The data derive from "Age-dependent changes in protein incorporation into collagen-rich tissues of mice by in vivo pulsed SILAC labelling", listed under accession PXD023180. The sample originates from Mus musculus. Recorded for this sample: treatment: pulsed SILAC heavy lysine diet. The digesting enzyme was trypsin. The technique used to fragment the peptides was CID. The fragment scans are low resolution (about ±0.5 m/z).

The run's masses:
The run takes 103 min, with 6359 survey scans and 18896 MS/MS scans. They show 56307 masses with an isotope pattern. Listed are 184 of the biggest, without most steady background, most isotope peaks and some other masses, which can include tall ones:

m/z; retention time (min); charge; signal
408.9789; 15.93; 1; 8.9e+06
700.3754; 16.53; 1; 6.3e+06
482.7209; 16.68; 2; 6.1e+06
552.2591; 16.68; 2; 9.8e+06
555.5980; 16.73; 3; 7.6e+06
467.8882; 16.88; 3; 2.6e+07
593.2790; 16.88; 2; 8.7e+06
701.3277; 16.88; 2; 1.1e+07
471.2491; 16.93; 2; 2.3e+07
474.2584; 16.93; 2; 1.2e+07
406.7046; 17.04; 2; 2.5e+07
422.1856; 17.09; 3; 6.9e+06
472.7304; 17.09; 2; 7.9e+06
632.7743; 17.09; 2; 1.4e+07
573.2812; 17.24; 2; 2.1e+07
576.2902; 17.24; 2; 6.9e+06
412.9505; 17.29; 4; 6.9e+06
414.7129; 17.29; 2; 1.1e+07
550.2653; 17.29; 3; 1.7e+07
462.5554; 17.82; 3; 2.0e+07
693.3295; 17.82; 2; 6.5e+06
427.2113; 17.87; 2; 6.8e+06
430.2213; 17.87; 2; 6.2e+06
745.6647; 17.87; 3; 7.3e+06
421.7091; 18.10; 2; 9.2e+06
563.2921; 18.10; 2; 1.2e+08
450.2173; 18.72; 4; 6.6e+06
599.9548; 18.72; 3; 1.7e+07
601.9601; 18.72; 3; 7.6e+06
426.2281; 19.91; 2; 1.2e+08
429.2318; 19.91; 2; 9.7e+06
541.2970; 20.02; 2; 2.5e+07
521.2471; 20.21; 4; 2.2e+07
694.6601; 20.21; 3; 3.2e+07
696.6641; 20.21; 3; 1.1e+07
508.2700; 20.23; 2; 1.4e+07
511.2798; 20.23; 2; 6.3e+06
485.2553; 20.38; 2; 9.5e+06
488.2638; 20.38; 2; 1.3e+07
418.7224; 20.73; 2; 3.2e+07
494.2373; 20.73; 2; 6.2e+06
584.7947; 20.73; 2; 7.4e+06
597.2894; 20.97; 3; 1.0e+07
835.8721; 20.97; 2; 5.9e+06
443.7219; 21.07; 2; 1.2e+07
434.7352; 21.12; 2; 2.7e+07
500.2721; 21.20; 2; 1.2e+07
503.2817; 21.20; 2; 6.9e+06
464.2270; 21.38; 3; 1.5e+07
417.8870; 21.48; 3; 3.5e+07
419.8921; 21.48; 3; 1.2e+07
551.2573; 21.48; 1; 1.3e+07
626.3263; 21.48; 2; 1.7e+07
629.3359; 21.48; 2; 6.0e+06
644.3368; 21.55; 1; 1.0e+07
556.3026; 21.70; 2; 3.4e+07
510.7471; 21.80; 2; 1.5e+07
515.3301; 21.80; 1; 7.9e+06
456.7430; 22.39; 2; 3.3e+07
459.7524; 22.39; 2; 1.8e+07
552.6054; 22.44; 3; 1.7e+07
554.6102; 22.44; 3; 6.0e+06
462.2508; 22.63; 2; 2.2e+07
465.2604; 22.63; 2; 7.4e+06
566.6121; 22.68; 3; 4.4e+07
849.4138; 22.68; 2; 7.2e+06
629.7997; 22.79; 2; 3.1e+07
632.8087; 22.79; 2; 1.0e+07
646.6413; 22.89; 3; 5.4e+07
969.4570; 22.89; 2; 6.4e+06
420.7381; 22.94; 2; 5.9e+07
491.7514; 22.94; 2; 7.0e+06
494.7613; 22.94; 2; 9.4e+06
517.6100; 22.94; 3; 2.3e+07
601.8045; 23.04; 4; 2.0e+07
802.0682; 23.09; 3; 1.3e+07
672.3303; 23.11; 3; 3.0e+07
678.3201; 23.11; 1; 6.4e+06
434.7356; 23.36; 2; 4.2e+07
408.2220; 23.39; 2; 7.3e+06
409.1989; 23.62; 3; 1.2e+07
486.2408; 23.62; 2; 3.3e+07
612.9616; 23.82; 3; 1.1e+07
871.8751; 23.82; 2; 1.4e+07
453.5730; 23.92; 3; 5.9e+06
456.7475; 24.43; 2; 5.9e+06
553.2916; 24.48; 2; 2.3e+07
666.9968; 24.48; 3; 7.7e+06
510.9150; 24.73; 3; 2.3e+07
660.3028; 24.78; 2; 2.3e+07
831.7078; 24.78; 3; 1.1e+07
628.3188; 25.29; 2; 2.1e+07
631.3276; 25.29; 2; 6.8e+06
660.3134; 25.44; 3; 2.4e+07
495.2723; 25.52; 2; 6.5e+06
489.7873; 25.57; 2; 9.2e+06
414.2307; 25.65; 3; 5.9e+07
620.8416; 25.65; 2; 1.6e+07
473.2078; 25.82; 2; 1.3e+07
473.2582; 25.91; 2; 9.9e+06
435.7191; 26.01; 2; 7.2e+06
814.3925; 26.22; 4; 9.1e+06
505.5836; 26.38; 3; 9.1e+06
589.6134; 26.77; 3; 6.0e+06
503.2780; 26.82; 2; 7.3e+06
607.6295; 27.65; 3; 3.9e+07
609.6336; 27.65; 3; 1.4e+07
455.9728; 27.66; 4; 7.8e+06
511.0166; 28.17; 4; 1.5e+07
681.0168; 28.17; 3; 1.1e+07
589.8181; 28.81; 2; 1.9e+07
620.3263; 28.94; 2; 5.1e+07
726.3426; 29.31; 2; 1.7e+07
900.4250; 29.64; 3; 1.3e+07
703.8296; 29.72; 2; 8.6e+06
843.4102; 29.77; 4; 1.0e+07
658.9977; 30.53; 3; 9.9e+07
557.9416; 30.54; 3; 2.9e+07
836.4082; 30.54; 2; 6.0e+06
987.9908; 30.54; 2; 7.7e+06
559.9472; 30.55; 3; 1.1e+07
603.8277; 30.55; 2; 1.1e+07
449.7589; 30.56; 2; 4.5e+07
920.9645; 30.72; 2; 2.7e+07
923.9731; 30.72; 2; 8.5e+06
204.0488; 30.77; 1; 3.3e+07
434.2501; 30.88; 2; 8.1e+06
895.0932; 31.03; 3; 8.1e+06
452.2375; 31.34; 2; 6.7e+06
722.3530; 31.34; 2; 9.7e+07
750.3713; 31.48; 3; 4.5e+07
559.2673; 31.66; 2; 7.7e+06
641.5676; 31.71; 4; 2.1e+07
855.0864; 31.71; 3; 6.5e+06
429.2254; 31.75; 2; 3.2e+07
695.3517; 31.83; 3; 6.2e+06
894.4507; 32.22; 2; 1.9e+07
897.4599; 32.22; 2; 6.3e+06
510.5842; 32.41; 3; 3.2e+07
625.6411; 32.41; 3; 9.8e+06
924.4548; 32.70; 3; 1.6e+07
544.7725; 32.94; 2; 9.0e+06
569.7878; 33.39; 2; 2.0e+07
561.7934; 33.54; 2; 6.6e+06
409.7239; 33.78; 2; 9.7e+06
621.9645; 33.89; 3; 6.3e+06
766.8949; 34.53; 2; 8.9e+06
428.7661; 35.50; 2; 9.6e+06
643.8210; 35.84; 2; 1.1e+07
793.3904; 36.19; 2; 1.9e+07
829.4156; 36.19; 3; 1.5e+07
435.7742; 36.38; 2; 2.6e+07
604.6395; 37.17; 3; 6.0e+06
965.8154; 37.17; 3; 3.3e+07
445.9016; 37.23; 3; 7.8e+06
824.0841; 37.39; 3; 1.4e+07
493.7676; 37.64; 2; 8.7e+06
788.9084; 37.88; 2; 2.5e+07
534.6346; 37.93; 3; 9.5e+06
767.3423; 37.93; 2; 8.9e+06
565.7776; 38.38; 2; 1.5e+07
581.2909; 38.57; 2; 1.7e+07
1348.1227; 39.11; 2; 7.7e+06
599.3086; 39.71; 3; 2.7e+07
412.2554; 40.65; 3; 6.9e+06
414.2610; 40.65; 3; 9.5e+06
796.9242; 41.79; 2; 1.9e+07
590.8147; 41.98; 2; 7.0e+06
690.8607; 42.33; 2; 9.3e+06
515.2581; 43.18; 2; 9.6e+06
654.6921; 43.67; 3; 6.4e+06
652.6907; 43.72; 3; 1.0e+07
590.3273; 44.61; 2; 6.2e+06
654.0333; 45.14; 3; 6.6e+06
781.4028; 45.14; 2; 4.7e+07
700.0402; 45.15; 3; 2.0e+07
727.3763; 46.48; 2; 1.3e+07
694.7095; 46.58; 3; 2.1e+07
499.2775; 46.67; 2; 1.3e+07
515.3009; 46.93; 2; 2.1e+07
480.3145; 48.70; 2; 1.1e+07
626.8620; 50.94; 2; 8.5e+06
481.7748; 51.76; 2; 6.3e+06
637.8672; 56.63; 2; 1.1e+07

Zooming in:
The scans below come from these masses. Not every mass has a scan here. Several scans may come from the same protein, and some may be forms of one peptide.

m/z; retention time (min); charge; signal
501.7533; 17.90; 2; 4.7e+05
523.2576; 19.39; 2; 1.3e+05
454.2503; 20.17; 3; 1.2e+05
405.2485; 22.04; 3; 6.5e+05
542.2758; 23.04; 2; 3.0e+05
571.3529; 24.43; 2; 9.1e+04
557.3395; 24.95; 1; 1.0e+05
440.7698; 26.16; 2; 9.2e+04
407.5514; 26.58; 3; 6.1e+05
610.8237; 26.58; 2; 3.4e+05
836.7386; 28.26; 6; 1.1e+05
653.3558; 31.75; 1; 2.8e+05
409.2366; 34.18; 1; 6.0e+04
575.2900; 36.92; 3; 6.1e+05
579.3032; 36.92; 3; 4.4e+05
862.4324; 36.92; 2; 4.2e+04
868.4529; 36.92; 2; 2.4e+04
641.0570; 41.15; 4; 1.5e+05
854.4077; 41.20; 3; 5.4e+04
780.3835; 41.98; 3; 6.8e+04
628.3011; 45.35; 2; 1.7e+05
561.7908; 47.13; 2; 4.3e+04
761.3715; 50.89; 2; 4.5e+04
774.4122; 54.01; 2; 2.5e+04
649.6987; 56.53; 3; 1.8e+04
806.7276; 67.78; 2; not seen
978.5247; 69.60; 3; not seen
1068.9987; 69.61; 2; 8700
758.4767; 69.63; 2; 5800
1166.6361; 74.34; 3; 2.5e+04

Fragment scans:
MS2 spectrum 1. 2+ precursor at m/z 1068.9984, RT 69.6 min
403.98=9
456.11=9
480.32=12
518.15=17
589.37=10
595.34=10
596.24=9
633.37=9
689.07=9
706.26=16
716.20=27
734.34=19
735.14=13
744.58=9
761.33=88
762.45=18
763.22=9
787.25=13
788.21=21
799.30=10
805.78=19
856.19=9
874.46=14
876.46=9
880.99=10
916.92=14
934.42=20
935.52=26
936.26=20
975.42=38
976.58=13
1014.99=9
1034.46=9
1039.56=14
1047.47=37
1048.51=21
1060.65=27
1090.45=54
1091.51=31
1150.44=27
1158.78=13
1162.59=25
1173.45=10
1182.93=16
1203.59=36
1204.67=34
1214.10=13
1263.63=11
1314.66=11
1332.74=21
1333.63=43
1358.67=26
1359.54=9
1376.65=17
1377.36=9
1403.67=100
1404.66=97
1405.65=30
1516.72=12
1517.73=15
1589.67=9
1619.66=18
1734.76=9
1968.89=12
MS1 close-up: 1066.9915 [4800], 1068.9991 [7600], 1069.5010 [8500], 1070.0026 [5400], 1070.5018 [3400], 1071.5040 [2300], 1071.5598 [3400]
Peptide call: TAFDDAIAELDTLNEDSYK(+6)
Assignment confidence: very high
From: 14-3-3 protein gamma (Ywhag, P61982)
Fragment annotation: 518.15 y4; 761.33 y6; 874.46 y7; 975.42 y8; 1090.45 y9; 1203.59 y10; 1332.74 y11; 1403.67 y12; 1516.72 y13; 734.34 b7; 934.42 b9; 1047.47 b10; 1162.59 b11; 1263.63 b12; 1376.65 b13; 1619.66 b15; 1734.76 b16; 1314.66 y11-H2O; 1358.67 b13-H2O; 706.26 a7; 762.45 y6 M+1; 976.58 y8 M+1; 1048.51 b10 M+1; 1091.51 y9 M+1; 1204.67 y10 M+1; 1359.54 b13-H2O M+1; 1404.66 y12 M+1

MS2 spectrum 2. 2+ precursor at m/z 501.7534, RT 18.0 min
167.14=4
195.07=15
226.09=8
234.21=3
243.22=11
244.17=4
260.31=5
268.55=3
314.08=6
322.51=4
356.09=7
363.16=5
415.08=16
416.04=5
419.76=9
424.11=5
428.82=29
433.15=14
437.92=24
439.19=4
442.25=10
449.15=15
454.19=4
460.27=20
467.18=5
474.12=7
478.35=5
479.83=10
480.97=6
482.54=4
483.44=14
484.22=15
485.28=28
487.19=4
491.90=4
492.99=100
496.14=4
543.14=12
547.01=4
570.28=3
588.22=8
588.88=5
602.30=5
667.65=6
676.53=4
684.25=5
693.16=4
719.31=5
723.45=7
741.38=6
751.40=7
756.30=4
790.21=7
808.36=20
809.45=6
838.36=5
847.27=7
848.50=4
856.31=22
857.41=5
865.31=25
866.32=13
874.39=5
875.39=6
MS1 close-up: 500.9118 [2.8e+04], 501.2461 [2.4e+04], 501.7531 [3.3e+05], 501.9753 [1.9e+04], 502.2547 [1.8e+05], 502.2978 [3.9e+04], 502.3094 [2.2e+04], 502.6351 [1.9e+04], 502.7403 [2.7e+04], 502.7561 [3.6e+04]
Peptide call: HGGYKPTDK
Assignment confidence: very high
From: Creatine kinase M-type (Ckm, P07310)
Fragment annotation: 363.16 y3; 460.27 y4; 588.22 y5; 751.40 y6; 808.36 y7; 865.31 y8; 433.15 y8^2+; 195.07 b2; 415.08 b4; 543.14 b5; 741.38 b7; 856.31 b8; 428.82 b8^2+; 570.28 y5-H2O; 847.27 y8-H2O; 838.36 b8-H2O; 492.99 p-H2O^2+; 416.04 b4 M+1; 809.45 y7 M+1; 857.41 b8 M+1; 866.32 y8 M+1

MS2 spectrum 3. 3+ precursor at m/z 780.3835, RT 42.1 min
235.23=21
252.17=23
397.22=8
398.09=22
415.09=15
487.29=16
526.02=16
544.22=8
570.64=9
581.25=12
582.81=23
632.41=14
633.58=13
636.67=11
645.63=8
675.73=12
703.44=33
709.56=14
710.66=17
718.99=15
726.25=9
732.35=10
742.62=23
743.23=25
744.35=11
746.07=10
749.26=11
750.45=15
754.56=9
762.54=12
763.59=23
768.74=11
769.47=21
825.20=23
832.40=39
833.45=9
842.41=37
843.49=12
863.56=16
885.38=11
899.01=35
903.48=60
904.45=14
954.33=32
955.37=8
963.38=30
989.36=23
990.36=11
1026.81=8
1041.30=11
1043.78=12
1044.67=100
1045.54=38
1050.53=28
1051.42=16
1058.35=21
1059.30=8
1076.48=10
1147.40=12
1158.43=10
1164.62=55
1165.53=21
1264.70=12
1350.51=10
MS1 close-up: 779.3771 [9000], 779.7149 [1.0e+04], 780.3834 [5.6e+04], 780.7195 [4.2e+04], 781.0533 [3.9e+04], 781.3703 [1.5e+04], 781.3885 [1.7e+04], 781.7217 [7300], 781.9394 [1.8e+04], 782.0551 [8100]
Peptide call: NHYQAEVFSVNFAESEEAK(+6)K(+6)
Assignment confidence: very high
From: Alpha-1-antitrypsin 1-3 (Serpina1c, Q00896) (or a close relative)
Fragment annotation: 487.29 y4; 703.44 y6; 832.40 y7; 903.48 y8; 1050.53 y9; 526.02 y9^2+; 1164.62 y10; 582.81 y10^2+; 632.41 y11^2+; 675.73 y12^2+; 749.26 y13^2+; 863.56 y15^2+; 899.01 y16^2+; 1044.67 y18^2+; 742.62 y19^3+; 252.17 b2; 415.09 b3; 743.23 b6; 842.41 b7; 989.36 b8; 1076.48 b9; 645.63 b11^2+; 718.99 b12^2+; 754.56 b13^2+; 1026.81 b18^2+; 397.22 b3-H2O; 726.25 b6-NH3; 744.35 b6 M+1; 833.45 y7 M+1; 843.49 b7 M+1; 904.45 y8 M+1; 990.36 b8 M+1; 1051.42 y9 M+1; 1165.53 y10 M+1

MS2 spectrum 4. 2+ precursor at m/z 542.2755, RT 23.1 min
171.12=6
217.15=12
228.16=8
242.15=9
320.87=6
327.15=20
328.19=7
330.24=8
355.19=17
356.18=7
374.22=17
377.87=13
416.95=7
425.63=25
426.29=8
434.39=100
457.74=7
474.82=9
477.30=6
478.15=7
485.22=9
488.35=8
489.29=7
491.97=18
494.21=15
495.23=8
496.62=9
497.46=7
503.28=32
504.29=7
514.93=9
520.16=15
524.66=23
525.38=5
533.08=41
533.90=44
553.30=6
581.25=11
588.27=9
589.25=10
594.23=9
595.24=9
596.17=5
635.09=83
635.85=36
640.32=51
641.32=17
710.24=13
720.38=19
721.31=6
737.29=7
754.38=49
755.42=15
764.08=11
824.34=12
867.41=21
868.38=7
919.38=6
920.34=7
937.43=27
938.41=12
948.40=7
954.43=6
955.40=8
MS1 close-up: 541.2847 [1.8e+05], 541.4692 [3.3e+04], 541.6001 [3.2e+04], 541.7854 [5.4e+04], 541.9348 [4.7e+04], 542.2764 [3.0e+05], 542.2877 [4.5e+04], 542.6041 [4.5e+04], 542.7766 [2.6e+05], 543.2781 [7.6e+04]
Peptide call: TDLNHENLK
Assignment confidence: very high
From: Creatine kinase M-type (Ckm, P07310)
Fragment annotation: 374.22 y3; 503.28 y4; 640.32 y5; 320.87 y5^2+; 754.38 y6; 377.87 y6^2+; 867.41 y7; 434.39 y7^2+; 491.97 y8^2+; 217.15 b2; 330.24 b3; 581.25 b5; 710.24 b6; 824.34 b7; 937.43 b8; 242.15 y2-H2O; 485.22 y4-H2O; 737.29 y6-NH3; 426.29 b4-H2O; 919.38 b8-H2O; 920.34 b8-NH3; 553.30 a5; 533.08 p-H2O^2+; 504.29 y4 M+1; 641.32 y5 M+1; 755.42 y6 M+1; 868.38 y7 M+1; 938.41 b8 M+1

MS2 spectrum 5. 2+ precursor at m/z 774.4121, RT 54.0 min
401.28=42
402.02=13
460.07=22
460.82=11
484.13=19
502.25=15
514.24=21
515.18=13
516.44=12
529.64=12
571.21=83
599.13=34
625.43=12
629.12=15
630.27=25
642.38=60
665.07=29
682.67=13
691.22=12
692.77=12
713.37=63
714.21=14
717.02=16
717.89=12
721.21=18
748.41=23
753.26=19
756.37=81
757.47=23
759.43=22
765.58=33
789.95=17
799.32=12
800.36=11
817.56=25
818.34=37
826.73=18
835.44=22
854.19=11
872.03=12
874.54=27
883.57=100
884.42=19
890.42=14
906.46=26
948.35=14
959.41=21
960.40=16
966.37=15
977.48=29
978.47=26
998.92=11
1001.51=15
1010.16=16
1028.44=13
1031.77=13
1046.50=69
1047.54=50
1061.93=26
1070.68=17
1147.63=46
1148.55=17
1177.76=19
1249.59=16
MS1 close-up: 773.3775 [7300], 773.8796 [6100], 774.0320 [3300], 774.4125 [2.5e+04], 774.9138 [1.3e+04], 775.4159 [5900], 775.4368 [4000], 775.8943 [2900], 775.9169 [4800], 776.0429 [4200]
Peptide call: ANNTTYGLAAGLFTK(+6)
Assignment confidence: very high
From: Aldehyde dehydrogenase 1A1 (Aldh1a1, P24549)
Fragment annotation: 401.28 y3; 514.24 y4; 571.21 y5; 642.38 y6; 713.37 y7; 883.57 y9; 1046.50 y10; 1147.63 y11; 502.25 b5; 835.44 b8; 906.46 b9; 977.48 b10; 818.34 b8-NH3; 959.41 b10-H2O; 765.58 p-H2O^2+; 714.21 y7 M+1; 884.42 y9 M+1; 1047.54 y10 M+1; 1148.55 y11 M+1

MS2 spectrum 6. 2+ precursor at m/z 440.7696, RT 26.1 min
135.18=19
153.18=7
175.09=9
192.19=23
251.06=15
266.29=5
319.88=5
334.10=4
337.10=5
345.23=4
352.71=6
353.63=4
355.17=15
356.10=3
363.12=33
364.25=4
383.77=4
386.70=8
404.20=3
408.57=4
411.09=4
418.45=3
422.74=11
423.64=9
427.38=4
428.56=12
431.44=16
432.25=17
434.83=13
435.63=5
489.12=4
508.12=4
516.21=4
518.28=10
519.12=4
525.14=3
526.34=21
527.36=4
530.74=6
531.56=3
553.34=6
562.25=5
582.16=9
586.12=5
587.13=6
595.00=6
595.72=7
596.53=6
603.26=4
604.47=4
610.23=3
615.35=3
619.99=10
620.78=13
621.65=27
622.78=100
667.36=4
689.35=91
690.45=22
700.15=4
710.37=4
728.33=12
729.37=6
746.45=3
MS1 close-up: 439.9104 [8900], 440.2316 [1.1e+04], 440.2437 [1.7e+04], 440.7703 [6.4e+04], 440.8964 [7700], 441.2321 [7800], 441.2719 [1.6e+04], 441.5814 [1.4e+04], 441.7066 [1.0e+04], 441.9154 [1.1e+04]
Peptide call: GK(+6)YYPLK(+6)
Assignment confidence: very high
From: Creatine kinase M-type (Ckm, P07310)
Fragment annotation: 153.18 y1; 266.29 y2; 363.12 y3; 526.34 y4; 689.35 y5; 192.19 b2; 355.17 b3; 518.28 b4; 615.35 b5; 728.33 b6; 135.18 y1-H2O; 175.09 b2-NH3; 337.10 b3-H2O; 710.37 b6-H2O; 356.10 b3 M+1; 364.25 y3 M+1; 519.12 b4 M+1; 527.36 y4 M+1; 690.45 y5 M+1; 729.37 b6 M+1

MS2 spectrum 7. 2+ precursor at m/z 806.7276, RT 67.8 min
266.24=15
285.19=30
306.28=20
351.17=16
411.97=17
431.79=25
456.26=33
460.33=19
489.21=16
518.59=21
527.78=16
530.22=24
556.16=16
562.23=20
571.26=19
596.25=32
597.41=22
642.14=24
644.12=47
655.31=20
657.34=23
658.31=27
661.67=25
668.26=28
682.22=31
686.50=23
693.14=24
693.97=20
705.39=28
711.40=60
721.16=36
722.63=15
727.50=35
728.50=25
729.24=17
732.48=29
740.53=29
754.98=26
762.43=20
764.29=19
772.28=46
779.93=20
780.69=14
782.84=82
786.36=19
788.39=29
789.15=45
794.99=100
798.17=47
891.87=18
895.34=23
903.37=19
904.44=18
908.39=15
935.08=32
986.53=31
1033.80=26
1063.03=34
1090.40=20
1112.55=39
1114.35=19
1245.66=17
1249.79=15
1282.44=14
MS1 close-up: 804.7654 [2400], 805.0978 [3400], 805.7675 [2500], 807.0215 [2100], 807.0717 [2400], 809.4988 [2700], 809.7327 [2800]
Peptide call: unassigned

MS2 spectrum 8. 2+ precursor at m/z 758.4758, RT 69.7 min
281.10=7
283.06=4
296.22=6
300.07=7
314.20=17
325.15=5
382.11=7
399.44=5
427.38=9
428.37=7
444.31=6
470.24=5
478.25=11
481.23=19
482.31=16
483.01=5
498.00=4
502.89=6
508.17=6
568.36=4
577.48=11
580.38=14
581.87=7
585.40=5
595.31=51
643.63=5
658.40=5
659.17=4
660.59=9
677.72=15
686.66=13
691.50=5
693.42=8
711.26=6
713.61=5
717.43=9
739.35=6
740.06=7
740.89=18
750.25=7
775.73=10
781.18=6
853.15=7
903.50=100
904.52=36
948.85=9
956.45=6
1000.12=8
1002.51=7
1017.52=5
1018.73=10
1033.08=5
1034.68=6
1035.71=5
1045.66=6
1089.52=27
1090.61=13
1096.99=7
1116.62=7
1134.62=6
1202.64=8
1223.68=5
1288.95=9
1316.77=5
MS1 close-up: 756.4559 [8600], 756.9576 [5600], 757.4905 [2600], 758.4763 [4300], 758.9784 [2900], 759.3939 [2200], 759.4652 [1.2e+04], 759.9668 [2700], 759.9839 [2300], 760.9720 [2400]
Peptide call: SILLSVPLLVVDNK(+6)
Assignment confidence: very high
From: Coatomer subunit alpha (Copa, Q8CIE6)
Fragment annotation: 382.11 y3; 481.23 y4; 580.38 y5; 693.42 y6; 903.50 y8; 1002.51 y9; 1089.52 y10; 1202.64 y11; 658.40 y12^2+; 314.20 b3; 427.38 b4; 1134.62 b11; 296.22 b3-H2O; 595.31 b6-H2O; 1017.52 b10-H2O; 1116.62 b11-H2O; 585.40 a6; 904.52 y8 M+1; 1090.61 y10 M+1

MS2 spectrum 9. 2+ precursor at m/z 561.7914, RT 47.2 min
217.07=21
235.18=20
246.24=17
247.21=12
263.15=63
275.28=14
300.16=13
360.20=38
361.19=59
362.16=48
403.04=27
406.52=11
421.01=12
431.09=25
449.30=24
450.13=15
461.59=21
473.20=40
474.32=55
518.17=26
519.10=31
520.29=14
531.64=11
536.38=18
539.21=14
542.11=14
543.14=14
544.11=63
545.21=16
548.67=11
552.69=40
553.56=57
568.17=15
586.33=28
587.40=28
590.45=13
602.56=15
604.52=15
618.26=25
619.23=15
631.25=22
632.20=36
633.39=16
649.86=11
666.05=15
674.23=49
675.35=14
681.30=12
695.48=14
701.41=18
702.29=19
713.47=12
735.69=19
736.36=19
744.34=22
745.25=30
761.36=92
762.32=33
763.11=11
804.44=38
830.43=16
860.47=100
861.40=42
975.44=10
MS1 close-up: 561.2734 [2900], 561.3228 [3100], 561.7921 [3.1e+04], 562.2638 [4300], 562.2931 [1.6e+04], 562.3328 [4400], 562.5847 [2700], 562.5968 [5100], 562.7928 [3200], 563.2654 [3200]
Peptide call: FDVSSTSVFK(+6)
Assignment confidence: very high
From: Protein Niban 2 (Niban2, Q8R1F1)
Fragment annotation: 300.16 y2; 587.40 y5; 674.23 y6; 761.36 y7; 860.47 y8; 975.44 y9; 263.15 b2; 449.30 b4; 536.38 b5; 744.34 y7-NH3; 518.17 b5-H2O; 235.18 a2; 552.69 p-H2O^2+; 675.35 y6 M+1; 762.32 y7 M+1; 861.40 y8 M+1

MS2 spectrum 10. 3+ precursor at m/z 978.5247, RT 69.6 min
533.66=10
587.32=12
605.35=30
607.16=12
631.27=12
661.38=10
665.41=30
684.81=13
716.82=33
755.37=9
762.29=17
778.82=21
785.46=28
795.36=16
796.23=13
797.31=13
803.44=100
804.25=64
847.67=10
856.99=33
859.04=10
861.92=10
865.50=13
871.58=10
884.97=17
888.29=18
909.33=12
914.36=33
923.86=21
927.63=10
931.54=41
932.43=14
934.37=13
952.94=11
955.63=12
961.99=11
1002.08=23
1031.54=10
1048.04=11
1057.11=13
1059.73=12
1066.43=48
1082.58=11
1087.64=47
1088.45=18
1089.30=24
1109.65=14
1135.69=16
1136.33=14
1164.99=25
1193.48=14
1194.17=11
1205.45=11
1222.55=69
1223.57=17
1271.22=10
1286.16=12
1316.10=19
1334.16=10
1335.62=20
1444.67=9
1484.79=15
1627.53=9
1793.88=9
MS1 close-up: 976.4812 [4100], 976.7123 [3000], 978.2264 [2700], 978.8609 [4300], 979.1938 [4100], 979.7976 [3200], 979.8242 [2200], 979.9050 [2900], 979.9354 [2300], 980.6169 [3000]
Peptide call: IHISDVMPTDLPGLEDLGVQPTPLELK(+6)
Assignment confidence: high
From: NADH dehydrogenase [ubiquinone] 1 alpha subcomplex subunit 9, mitochondrial (Ndufa9, Q9DC69)
Fragment annotation: 605.35 y5; 803.44 y7; 931.54 y8; 1087.64 y10; 1444.67 y13; 1286.16 y24^2+; 665.41 b6; 1109.65 b10; 1222.55 b11; 923.86 b17^2+; 952.94 b18^2+; 1002.08 b19^2+; 1066.43 b20^2+; 1164.99 b22^2+; 785.46 y7-H2O; 1057.11 b20-H2O^2+; 804.25 y7 M+1; 932.43 y8 M+1; 1088.45 y10 M+1; 1223.57 b11 M+1

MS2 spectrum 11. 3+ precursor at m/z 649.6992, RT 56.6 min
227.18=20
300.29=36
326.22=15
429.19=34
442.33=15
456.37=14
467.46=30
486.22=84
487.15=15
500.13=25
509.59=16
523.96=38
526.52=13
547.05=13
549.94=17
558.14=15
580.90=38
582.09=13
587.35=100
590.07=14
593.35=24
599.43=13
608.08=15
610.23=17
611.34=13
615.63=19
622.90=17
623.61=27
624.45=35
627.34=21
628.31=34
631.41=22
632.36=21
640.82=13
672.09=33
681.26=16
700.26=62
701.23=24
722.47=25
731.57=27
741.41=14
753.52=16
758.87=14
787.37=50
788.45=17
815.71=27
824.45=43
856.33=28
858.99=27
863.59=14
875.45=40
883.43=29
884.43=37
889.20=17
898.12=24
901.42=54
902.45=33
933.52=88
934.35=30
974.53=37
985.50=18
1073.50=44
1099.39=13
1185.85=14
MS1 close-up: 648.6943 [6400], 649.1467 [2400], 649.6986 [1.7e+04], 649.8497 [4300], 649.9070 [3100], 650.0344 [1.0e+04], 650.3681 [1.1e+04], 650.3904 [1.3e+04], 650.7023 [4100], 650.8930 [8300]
Peptide call: AVEK(+6)LSVEALNSLTGEFK(+6)
Assignment confidence: very high
From: Creatine kinase M-type (Ckm, P07310)
Fragment annotation: 300.29 y2; 429.19 y3; 486.22 y4; 587.35 y5; 700.26 y6; 787.37 y7; 901.42 y8; 608.08 y11^2+; 933.52 b9; 467.46 b9^2+; 523.96 b10^2+; 580.90 b11^2+; 624.45 b12^2+; 731.57 b14^2+; 898.12 b17^2+; 883.43 y8-H2O; 884.43 y8-NH3; 672.09 b13-H2O^2+; 722.47 b14-H2O^2+; 824.45 y15^2+ or b16^2+; 889.20 y16^2+ or b17-H2O^2+; 487.15 y4 M+1; 701.23 y6 M+1; 788.45 y7 M+1; 902.45 y8 M+1; 934.35 b9 M+1

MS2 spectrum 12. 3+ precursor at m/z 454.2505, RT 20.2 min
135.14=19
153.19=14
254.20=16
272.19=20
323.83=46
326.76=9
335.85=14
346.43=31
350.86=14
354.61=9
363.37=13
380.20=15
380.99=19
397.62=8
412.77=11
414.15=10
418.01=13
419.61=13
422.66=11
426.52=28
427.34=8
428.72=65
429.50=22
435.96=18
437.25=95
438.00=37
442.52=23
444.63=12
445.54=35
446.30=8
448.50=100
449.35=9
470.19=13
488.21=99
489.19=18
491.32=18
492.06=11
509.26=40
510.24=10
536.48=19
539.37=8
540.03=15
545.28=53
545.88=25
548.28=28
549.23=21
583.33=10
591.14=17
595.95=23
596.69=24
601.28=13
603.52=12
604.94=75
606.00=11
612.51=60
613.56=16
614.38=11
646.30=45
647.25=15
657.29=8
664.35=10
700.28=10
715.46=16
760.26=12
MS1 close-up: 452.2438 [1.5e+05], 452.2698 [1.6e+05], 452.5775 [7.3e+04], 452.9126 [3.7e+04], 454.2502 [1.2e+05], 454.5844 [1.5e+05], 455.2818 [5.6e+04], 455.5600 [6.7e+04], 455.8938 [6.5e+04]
Peptide call: HK(+6)TDLNHENLK(+6)
Assignment confidence: very high
From: Creatine kinase M-type (Ckm, P07310)
Fragment annotation: 153.19 y1; 380.20 y3; 509.26 y4; 646.30 y5; 323.83 y5^2+; 760.26 y6; 380.99 y6^2+; 437.25 y7^2+; 545.28 y9^2+; 612.51 y10^2+; 272.19 b2; 488.21 b4; 601.28 b5; 715.46 b6; 548.28 b9^2+; 604.94 b10^2+; 470.19 b4-H2O; 254.20 b2-H2O or y6^3+; 491.32 b8^2+ or y4-H2O; 448.50 p-H2O^3+; 489.19 b4 M+1; 510.24 y4 M+1; 647.25 y5 M+1

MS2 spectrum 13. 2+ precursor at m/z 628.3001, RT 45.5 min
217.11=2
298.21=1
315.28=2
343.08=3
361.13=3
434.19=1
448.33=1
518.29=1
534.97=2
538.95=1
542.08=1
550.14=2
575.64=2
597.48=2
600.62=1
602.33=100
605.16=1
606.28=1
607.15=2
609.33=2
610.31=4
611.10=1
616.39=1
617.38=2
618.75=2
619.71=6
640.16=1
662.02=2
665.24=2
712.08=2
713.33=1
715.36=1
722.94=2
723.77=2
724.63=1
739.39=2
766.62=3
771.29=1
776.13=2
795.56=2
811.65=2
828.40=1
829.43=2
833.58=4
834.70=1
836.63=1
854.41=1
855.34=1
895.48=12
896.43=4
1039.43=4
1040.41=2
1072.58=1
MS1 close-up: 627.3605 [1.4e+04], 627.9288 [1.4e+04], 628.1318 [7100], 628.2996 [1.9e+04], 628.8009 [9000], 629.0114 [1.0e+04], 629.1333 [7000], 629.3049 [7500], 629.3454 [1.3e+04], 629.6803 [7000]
Peptide call: no peptide assigned

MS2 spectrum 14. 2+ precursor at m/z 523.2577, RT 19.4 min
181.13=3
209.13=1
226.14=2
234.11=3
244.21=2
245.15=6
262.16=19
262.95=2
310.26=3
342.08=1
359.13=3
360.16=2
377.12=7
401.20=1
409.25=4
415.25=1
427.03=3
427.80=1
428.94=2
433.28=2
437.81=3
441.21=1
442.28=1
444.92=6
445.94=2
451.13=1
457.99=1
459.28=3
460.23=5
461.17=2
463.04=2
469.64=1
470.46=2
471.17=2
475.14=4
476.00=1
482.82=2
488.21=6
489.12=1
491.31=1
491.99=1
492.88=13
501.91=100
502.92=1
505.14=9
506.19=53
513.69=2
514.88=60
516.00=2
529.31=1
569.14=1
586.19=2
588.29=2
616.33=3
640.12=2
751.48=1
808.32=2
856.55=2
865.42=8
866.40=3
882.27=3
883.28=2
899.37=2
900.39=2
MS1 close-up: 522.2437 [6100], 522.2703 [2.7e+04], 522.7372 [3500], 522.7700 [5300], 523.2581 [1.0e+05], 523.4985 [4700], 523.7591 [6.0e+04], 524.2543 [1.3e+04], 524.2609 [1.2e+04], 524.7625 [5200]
Relative to scan 2, this peptide measures about 43.01 Da heavier. Recurring here: scan 2's y4, y8 and y8^2+.
Peptide call: (carb)-HGGYKPTDK
Assignment confidence: high
From: Creatine kinase M-type (Ckm, P07310)
Fragment annotation: 262.16 y2; 460.23 y4; 865.42 y8; 433.28 y8^2+; 181.13 b1; 245.15 y2-NH3; 882.27 b8-NH3; 461.17 y4 M+1; 866.40 y8 M+1; 883.28 b8-NH3 M+1

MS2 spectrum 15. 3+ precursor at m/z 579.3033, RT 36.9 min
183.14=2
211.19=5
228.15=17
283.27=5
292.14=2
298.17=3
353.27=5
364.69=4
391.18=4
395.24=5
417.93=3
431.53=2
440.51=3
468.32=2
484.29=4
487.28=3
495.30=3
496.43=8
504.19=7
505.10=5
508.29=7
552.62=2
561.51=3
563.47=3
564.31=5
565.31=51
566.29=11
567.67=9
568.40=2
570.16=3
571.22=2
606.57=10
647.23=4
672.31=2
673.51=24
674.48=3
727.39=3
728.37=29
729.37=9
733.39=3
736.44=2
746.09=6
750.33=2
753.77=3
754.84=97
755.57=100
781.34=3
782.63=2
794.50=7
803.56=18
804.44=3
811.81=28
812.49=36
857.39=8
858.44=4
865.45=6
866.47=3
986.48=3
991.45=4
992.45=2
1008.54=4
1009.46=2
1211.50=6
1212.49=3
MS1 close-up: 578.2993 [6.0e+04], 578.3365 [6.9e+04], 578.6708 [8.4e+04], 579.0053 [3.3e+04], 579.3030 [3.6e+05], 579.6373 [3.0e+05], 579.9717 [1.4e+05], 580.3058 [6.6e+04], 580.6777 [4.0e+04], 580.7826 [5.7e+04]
Peptide call: LNYK(+6)PQEEYPDLSK(+6)
Assignment confidence: very high
From: Creatine kinase M-type (Ckm, P07310)
Fragment annotation: 353.27 y3; 468.32 y4; 565.31 y5; 728.37 y6; 364.69 y6^2+; 857.39 y7; 986.48 y8; 1211.50 y10; 606.57 y10^2+; 673.51 y11^2+; 754.84 y12^2+; 811.81 y13^2+; 228.15 b2; 391.18 b3; 750.33 b6; 1008.54 b8; 508.29 b4-NH3; 733.39 b6-NH3; 991.45 b8-NH3; 566.29 y5 M+1; 729.37 y6 M+1; 858.44 y7 M+1; 992.45 b8-NH3 M+1; 1009.46 b8 M+1; 1212.49 y10 M+1

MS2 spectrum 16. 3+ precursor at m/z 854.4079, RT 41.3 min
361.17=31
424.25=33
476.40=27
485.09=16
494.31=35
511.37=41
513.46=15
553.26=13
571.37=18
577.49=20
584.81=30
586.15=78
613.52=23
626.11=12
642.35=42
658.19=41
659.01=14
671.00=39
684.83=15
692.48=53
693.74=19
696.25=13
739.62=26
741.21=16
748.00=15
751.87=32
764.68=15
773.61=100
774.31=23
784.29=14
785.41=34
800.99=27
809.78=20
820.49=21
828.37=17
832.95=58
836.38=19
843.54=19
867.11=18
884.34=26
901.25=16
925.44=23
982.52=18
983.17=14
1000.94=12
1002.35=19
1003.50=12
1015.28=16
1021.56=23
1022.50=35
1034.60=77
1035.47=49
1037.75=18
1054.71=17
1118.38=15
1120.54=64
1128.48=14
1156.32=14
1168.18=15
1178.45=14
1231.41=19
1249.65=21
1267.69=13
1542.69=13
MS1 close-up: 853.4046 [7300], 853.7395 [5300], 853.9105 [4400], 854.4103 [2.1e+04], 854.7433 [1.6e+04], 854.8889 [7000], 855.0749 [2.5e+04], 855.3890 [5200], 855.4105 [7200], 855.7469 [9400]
Peptide call: K(+6)PFDPENTEEAEFHVDESTTVK(+6)
Assignment confidence: high
From: Alpha-1-antitrypsin 1-3 (Serpina1c, Q00896) (or a close relative)
Fragment annotation: 785.41 y7; 884.34 y8; 1021.56 y9; 511.37 y9^2+; 584.81 y10^2+; 684.83 y12^2+; 1034.60 y18^2+; 809.78 y21^3+; 494.31 b4; 1054.71 b18^2+; 361.17 b6^2+ or b3-H2O

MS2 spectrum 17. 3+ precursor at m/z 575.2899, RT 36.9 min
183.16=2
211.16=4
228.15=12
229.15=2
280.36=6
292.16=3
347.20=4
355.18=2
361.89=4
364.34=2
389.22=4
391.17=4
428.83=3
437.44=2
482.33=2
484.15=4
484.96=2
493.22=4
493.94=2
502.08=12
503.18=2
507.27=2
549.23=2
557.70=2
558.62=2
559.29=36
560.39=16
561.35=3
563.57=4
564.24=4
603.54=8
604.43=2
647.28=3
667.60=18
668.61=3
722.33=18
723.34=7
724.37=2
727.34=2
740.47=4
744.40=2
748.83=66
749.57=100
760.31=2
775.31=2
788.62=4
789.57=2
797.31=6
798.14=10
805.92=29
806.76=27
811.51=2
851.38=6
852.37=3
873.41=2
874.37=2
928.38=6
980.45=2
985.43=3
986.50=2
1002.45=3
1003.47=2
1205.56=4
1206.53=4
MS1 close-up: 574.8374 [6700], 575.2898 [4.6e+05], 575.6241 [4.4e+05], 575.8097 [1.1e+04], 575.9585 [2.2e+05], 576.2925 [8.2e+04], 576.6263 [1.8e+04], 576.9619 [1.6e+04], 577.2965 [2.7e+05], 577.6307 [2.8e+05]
Relative to scan 15, the neutral mass is about 12.04 Da lighter. Recurring here: that scan's b2 and b3. Shifted by that mass, divided by the ion's charge: scan 15's y11^2+ to 667.60, y12^2+ to 748.83, y13^2+ to 805.92.
Peptide call: LNYKPQEEYPDLSK
Assignment confidence: very high
From: Creatine kinase M-type (Ckm, P07310)
Fragment annotation: 347.20 y3; 559.29 y5; 722.33 y6; 851.38 y7; 980.45 y8; 1205.56 y10; 667.60 y11^2+; 748.83 y12^2+; 805.92 y13^2+; 228.15 b2; 391.17 b3; 744.40 b6; 873.41 b7; 437.44 b7^2+; 1002.45 b8; 502.08 b8^2+; 211.16 b2-NH3; 727.34 b6-NH3; 985.43 b8-NH3; 560.39 y5 M+1; 723.34 y6 M+1; 852.37 y7 M+1; 986.50 b8-NH3 M+1; 1003.47 b8 M+1; 1206.53 y10 M+1

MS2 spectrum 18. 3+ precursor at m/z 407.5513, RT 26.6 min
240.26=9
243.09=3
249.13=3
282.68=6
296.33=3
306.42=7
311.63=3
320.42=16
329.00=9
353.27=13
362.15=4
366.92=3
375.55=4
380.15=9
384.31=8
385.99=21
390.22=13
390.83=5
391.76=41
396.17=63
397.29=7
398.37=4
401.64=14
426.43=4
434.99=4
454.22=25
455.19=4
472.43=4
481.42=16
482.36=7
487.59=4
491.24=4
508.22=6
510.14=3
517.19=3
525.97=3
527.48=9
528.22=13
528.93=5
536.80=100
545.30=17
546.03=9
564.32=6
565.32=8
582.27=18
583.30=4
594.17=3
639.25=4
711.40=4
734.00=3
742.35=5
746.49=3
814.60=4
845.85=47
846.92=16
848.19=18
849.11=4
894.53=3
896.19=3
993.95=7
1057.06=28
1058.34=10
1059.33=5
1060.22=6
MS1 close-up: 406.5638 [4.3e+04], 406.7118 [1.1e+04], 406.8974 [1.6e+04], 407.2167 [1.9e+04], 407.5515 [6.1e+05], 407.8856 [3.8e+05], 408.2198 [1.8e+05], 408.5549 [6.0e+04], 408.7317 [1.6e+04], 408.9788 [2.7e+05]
Peptide call: MQHLEQTLSK(+6)
Assignment confidence: very high
From: Alpha-1-antitrypsin 1-3 (Serpina1c, Q00896) (or a close relative)
Fragment annotation: 240.26 y2; 353.27 y3; 454.22 y4; 582.27 y5; 711.40 y6; 481.42 y8^2+; 545.30 y9^2+; 510.14 b4; 639.25 b5; 320.42 b5^2+; 384.31 b6^2+; 491.24 b8^2+; 243.09 b2-NH3; 380.15 b3-NH3; 536.80 y9-NH3^2+ or y9-H2O^2+; 401.64 p-H2O^3+; 455.19 y4 M+1; 583.30 y5 M+1

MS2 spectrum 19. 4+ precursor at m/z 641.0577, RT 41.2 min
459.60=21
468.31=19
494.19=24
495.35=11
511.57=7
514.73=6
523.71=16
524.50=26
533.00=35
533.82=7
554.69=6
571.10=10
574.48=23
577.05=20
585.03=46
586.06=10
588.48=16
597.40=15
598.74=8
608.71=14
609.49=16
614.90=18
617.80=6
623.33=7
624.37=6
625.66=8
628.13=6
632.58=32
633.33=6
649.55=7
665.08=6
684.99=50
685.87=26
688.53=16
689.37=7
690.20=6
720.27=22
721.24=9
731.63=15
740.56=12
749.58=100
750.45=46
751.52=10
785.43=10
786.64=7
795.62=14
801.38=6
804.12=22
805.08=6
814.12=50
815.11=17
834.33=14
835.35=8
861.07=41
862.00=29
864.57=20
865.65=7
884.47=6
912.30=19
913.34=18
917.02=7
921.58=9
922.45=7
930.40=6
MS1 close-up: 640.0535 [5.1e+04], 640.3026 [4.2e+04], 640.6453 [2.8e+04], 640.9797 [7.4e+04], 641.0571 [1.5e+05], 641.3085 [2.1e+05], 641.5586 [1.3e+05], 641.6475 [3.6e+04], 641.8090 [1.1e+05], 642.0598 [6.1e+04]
The same neutral mass as scan 16, in a different charge state and at about the same time. Shared peaks include that scan's b4, y7, y8, y10^2+ and y12^2+.
Peptide call: K(+6)PFDPENTEEAEFHVDESTTVK(+6)
Assignment confidence: very high
From: Alpha-1-antitrypsin 1-3 (Serpina1c, Q00896) (or a close relative)
Fragment annotation: 785.43 y7; 884.47 y8; 585.03 y10^2+; 649.55 y11^2+; 684.99 y12^2+; 749.58 y13^2+; 814.12 y14^2+; 864.57 y15^2+; 921.58 y16^2+; 494.19 b4; 720.27 b6; 834.33 b7; 468.31 b8^2+; 533.00 b9^2+; 597.40 b10^2+; 632.58 b11^2+; 721.24 b6 M+1; 835.35 b7 M+1

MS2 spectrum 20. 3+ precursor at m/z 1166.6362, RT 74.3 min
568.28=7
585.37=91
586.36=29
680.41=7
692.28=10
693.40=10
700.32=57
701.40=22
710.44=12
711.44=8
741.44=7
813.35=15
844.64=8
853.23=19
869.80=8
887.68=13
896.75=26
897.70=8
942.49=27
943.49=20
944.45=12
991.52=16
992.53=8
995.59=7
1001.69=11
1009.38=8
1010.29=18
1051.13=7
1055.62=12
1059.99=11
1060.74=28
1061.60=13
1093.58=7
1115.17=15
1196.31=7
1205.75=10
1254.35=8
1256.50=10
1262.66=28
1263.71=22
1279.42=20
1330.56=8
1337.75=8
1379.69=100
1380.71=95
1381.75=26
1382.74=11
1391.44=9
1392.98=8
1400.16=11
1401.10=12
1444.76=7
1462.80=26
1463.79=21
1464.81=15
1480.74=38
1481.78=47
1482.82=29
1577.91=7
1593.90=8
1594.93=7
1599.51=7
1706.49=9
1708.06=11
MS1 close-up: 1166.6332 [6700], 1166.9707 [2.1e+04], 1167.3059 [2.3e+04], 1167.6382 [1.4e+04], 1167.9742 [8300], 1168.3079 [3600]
Peptide call: IGGIGGPSAPAITAVTVNQSLLTPLNLEIDPNAQR
Assignment confidence: high
From: Keratin, type II cuticular Hb4 (Krt84, Q99M73) (or a close relative)
Fragment annotation: 585.37 y5; 700.32 y6; 813.35 y7; 942.49 y8; 1055.62 y9; 1379.69 y12; 1480.74 y13; 1593.90 y14; 1254.35 y23^2+; 710.44 b9; 991.52 b12; 1262.66 b15; 1462.80 b17; 853.23 b19^2+; 896.75 b20^2+; 1059.99 b23^2+; 1400.16 b29^2+; 568.28 y5-NH3; 692.28 b9-H2O; 1444.76 b17-H2O; 887.68 b20-H2O^2+; 1051.13 b23-H2O^2+; 586.36 y5 M+1; 701.40 y6 M+1; 943.49 y8 M+1; 992.53 b12 M+1; 1263.71 b15 M+1; 1380.71 y12 M+1; 1463.79 b17 M+1; 1594.93 y14 M+1

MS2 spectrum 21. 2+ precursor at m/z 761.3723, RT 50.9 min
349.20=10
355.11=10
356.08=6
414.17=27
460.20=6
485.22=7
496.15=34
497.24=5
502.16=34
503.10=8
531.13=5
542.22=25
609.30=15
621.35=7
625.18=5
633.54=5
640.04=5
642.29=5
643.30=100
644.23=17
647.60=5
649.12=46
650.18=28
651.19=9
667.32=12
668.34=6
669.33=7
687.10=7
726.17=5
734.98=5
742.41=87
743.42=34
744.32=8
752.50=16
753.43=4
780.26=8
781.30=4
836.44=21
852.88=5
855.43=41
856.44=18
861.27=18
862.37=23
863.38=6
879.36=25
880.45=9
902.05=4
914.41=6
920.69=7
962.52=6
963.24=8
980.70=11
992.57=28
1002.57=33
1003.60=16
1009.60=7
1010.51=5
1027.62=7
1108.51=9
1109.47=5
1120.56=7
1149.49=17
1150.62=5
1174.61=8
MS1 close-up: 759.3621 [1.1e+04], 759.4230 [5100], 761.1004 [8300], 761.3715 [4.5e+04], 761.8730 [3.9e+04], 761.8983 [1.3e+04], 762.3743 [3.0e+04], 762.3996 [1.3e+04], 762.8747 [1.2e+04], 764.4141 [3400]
Peptide call: ENEFFIVTQTC(cam)K(+6)
Assignment confidence: very high
From: Kininogen-1 (Kng1, O08677)
Fragment annotation: 414.17 y3; 542.22 y4; 643.30 y5; 742.41 y6; 855.43 y7; 1002.57 y8; 1149.49 y9; 667.32 b5; 780.26 b6; 879.36 b7; 1108.51 b9; 625.18 y5-H2O; 355.11 b3-H2O; 502.16 b4-H2O; 862.37 b7-NH3; 962.52 b8-H2O; 752.50 p-H2O^2+; 644.23 y5 M+1; 668.34 b5 M+1; 743.42 y6 M+1; 781.30 b6 M+1; 856.44 y7 M+1; 863.38 b7-NH3 M+1; 880.45 b7 M+1; 1003.60 y8 M+1; 1109.47 b9 M+1; 1150.62 y9 M+1

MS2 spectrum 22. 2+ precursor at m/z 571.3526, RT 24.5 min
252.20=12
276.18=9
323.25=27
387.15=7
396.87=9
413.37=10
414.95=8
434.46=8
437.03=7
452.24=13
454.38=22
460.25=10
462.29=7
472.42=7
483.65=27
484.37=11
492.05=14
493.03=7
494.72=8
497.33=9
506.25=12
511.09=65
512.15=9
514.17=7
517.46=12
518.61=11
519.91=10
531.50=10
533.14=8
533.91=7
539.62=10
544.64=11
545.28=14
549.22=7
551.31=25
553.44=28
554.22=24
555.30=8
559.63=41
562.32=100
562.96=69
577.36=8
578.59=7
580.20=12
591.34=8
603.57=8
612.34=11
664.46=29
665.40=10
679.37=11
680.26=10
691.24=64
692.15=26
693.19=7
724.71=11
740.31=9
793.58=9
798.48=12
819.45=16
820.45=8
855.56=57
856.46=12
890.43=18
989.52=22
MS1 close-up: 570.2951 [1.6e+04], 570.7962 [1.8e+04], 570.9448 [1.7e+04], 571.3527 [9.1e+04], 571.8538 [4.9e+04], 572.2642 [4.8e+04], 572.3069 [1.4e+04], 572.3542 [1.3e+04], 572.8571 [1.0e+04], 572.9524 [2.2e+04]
Peptide call: GTQGK(+6)IVEAVK(+6)
Assignment confidence: very high
From: Alpha-1-antitrypsin 1-3 (Serpina1c, Q00896) (or a close relative)
Fragment annotation: 252.20 y2; 323.25 y3; 452.24 y4; 551.31 y5; 276.18 y5^2+; 664.46 y6; 798.48 y7; 855.56 y8; 591.34 b6; 819.45 b8; 890.43 b9; 989.52 b10; 460.25 b5-H2O; 562.32 p-H2O^2+; 665.40 y6 M+1; 820.45 b8 M+1; 856.46 y8 M+1

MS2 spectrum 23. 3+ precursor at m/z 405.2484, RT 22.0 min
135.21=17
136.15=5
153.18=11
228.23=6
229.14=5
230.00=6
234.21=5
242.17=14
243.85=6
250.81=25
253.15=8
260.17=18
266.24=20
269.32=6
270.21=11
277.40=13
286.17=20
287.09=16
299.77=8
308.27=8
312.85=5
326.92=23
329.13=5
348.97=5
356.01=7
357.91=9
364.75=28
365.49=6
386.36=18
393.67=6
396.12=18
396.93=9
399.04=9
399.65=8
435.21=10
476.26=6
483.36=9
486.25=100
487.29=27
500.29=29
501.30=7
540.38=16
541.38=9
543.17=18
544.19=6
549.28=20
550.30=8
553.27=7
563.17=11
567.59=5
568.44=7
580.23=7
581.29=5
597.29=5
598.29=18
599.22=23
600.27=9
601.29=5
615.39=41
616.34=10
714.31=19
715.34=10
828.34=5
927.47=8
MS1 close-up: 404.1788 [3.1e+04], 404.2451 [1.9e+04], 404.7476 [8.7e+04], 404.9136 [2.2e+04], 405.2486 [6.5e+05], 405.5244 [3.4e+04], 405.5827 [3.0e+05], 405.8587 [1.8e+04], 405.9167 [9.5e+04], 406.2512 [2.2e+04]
Peptide call: unknown

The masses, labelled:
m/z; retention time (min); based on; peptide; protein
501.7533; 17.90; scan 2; HGGYKPTDK; Ckm
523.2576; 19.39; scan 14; (carb)-HGGYKPTDK; Ckm
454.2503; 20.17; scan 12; HK(+6)TDLNHENLK(+6); Ckm
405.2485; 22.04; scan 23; unassigned; -
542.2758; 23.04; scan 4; TDLNHENLK; Ckm
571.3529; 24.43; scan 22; GTQGK(+6)IVEAVK(+6); Serpina1c (or a close relative)
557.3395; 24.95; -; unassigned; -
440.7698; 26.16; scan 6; GK(+6)YYPLK(+6); Ckm
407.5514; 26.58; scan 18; MQHLEQTLSK(+6); Serpina1c (or a close relative)
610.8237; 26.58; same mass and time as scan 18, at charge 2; MQHLEQTLSK(+6); Serpina1c (or a close relative)
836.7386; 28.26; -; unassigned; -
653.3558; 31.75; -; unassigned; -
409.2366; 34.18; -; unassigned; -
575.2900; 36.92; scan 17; LNYKPQEEYPDLSK; Ckm
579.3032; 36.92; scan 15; LNYK(+6)PQEEYPDLSK(+6); Ckm
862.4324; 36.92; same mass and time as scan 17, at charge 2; LNYKPQEEYPDLSK; Ckm
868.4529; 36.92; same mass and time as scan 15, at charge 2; LNYK(+6)PQEEYPDLSK(+6); Ckm
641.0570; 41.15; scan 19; K(+6)PFDPENTEEAEFHVDESTTVK(+6); Serpina1c (or a close relative)
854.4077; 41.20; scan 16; K(+6)PFDPENTEEAEFHVDESTTVK(+6); Serpina1c (or a close relative)
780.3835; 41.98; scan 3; NHYQAEVFSVNFAESEEAK(+6)K(+6); Serpina1c (or a close relative)
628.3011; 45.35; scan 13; unassigned; -
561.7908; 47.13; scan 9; FDVSSTSVFK(+6); Niban2
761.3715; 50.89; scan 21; ENEFFIVTQTC(cam)K(+6); Kng1
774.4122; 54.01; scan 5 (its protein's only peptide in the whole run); ANNTTYGLAAGLFTK(+6); Aldh1a1 (rests on one peptide)
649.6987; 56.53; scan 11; AVEK(+6)LSVEALNSLTGEFK(+6); Ckm
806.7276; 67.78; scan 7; unassigned; -
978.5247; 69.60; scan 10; IHISDVMPTDLPGLEDLGVQPTPLELK(+6); Ndufa9
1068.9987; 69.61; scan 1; TAFDDAIAELDTLNEDSYK(+6); Ywhag
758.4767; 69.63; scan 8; SILLSVPLLVVDNK(+6); Copa
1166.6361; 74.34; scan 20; IGGIGGPSAPAITAVTVNQSLLTPLNLEIDPNAQR; Krt84 (or a close relative)

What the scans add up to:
- Scans 2, 4, 6, 11, 12, 14, 15 and 17: 6 peptides of Creatine kinase M-type (Ckm, P07310). These scans cover residues 12-25, 97-116 and 153-177 of its 381 residues.
- Scans 3, 16, 18, 19 and 22: 4 peptides of Alpha-1-antitrypsin 1-3 (Serpina1c, Q00896). These scans cover residues 154-173, 182-192, 214-235 and 278-287 of its 412 residues. Each could also come from a close relative.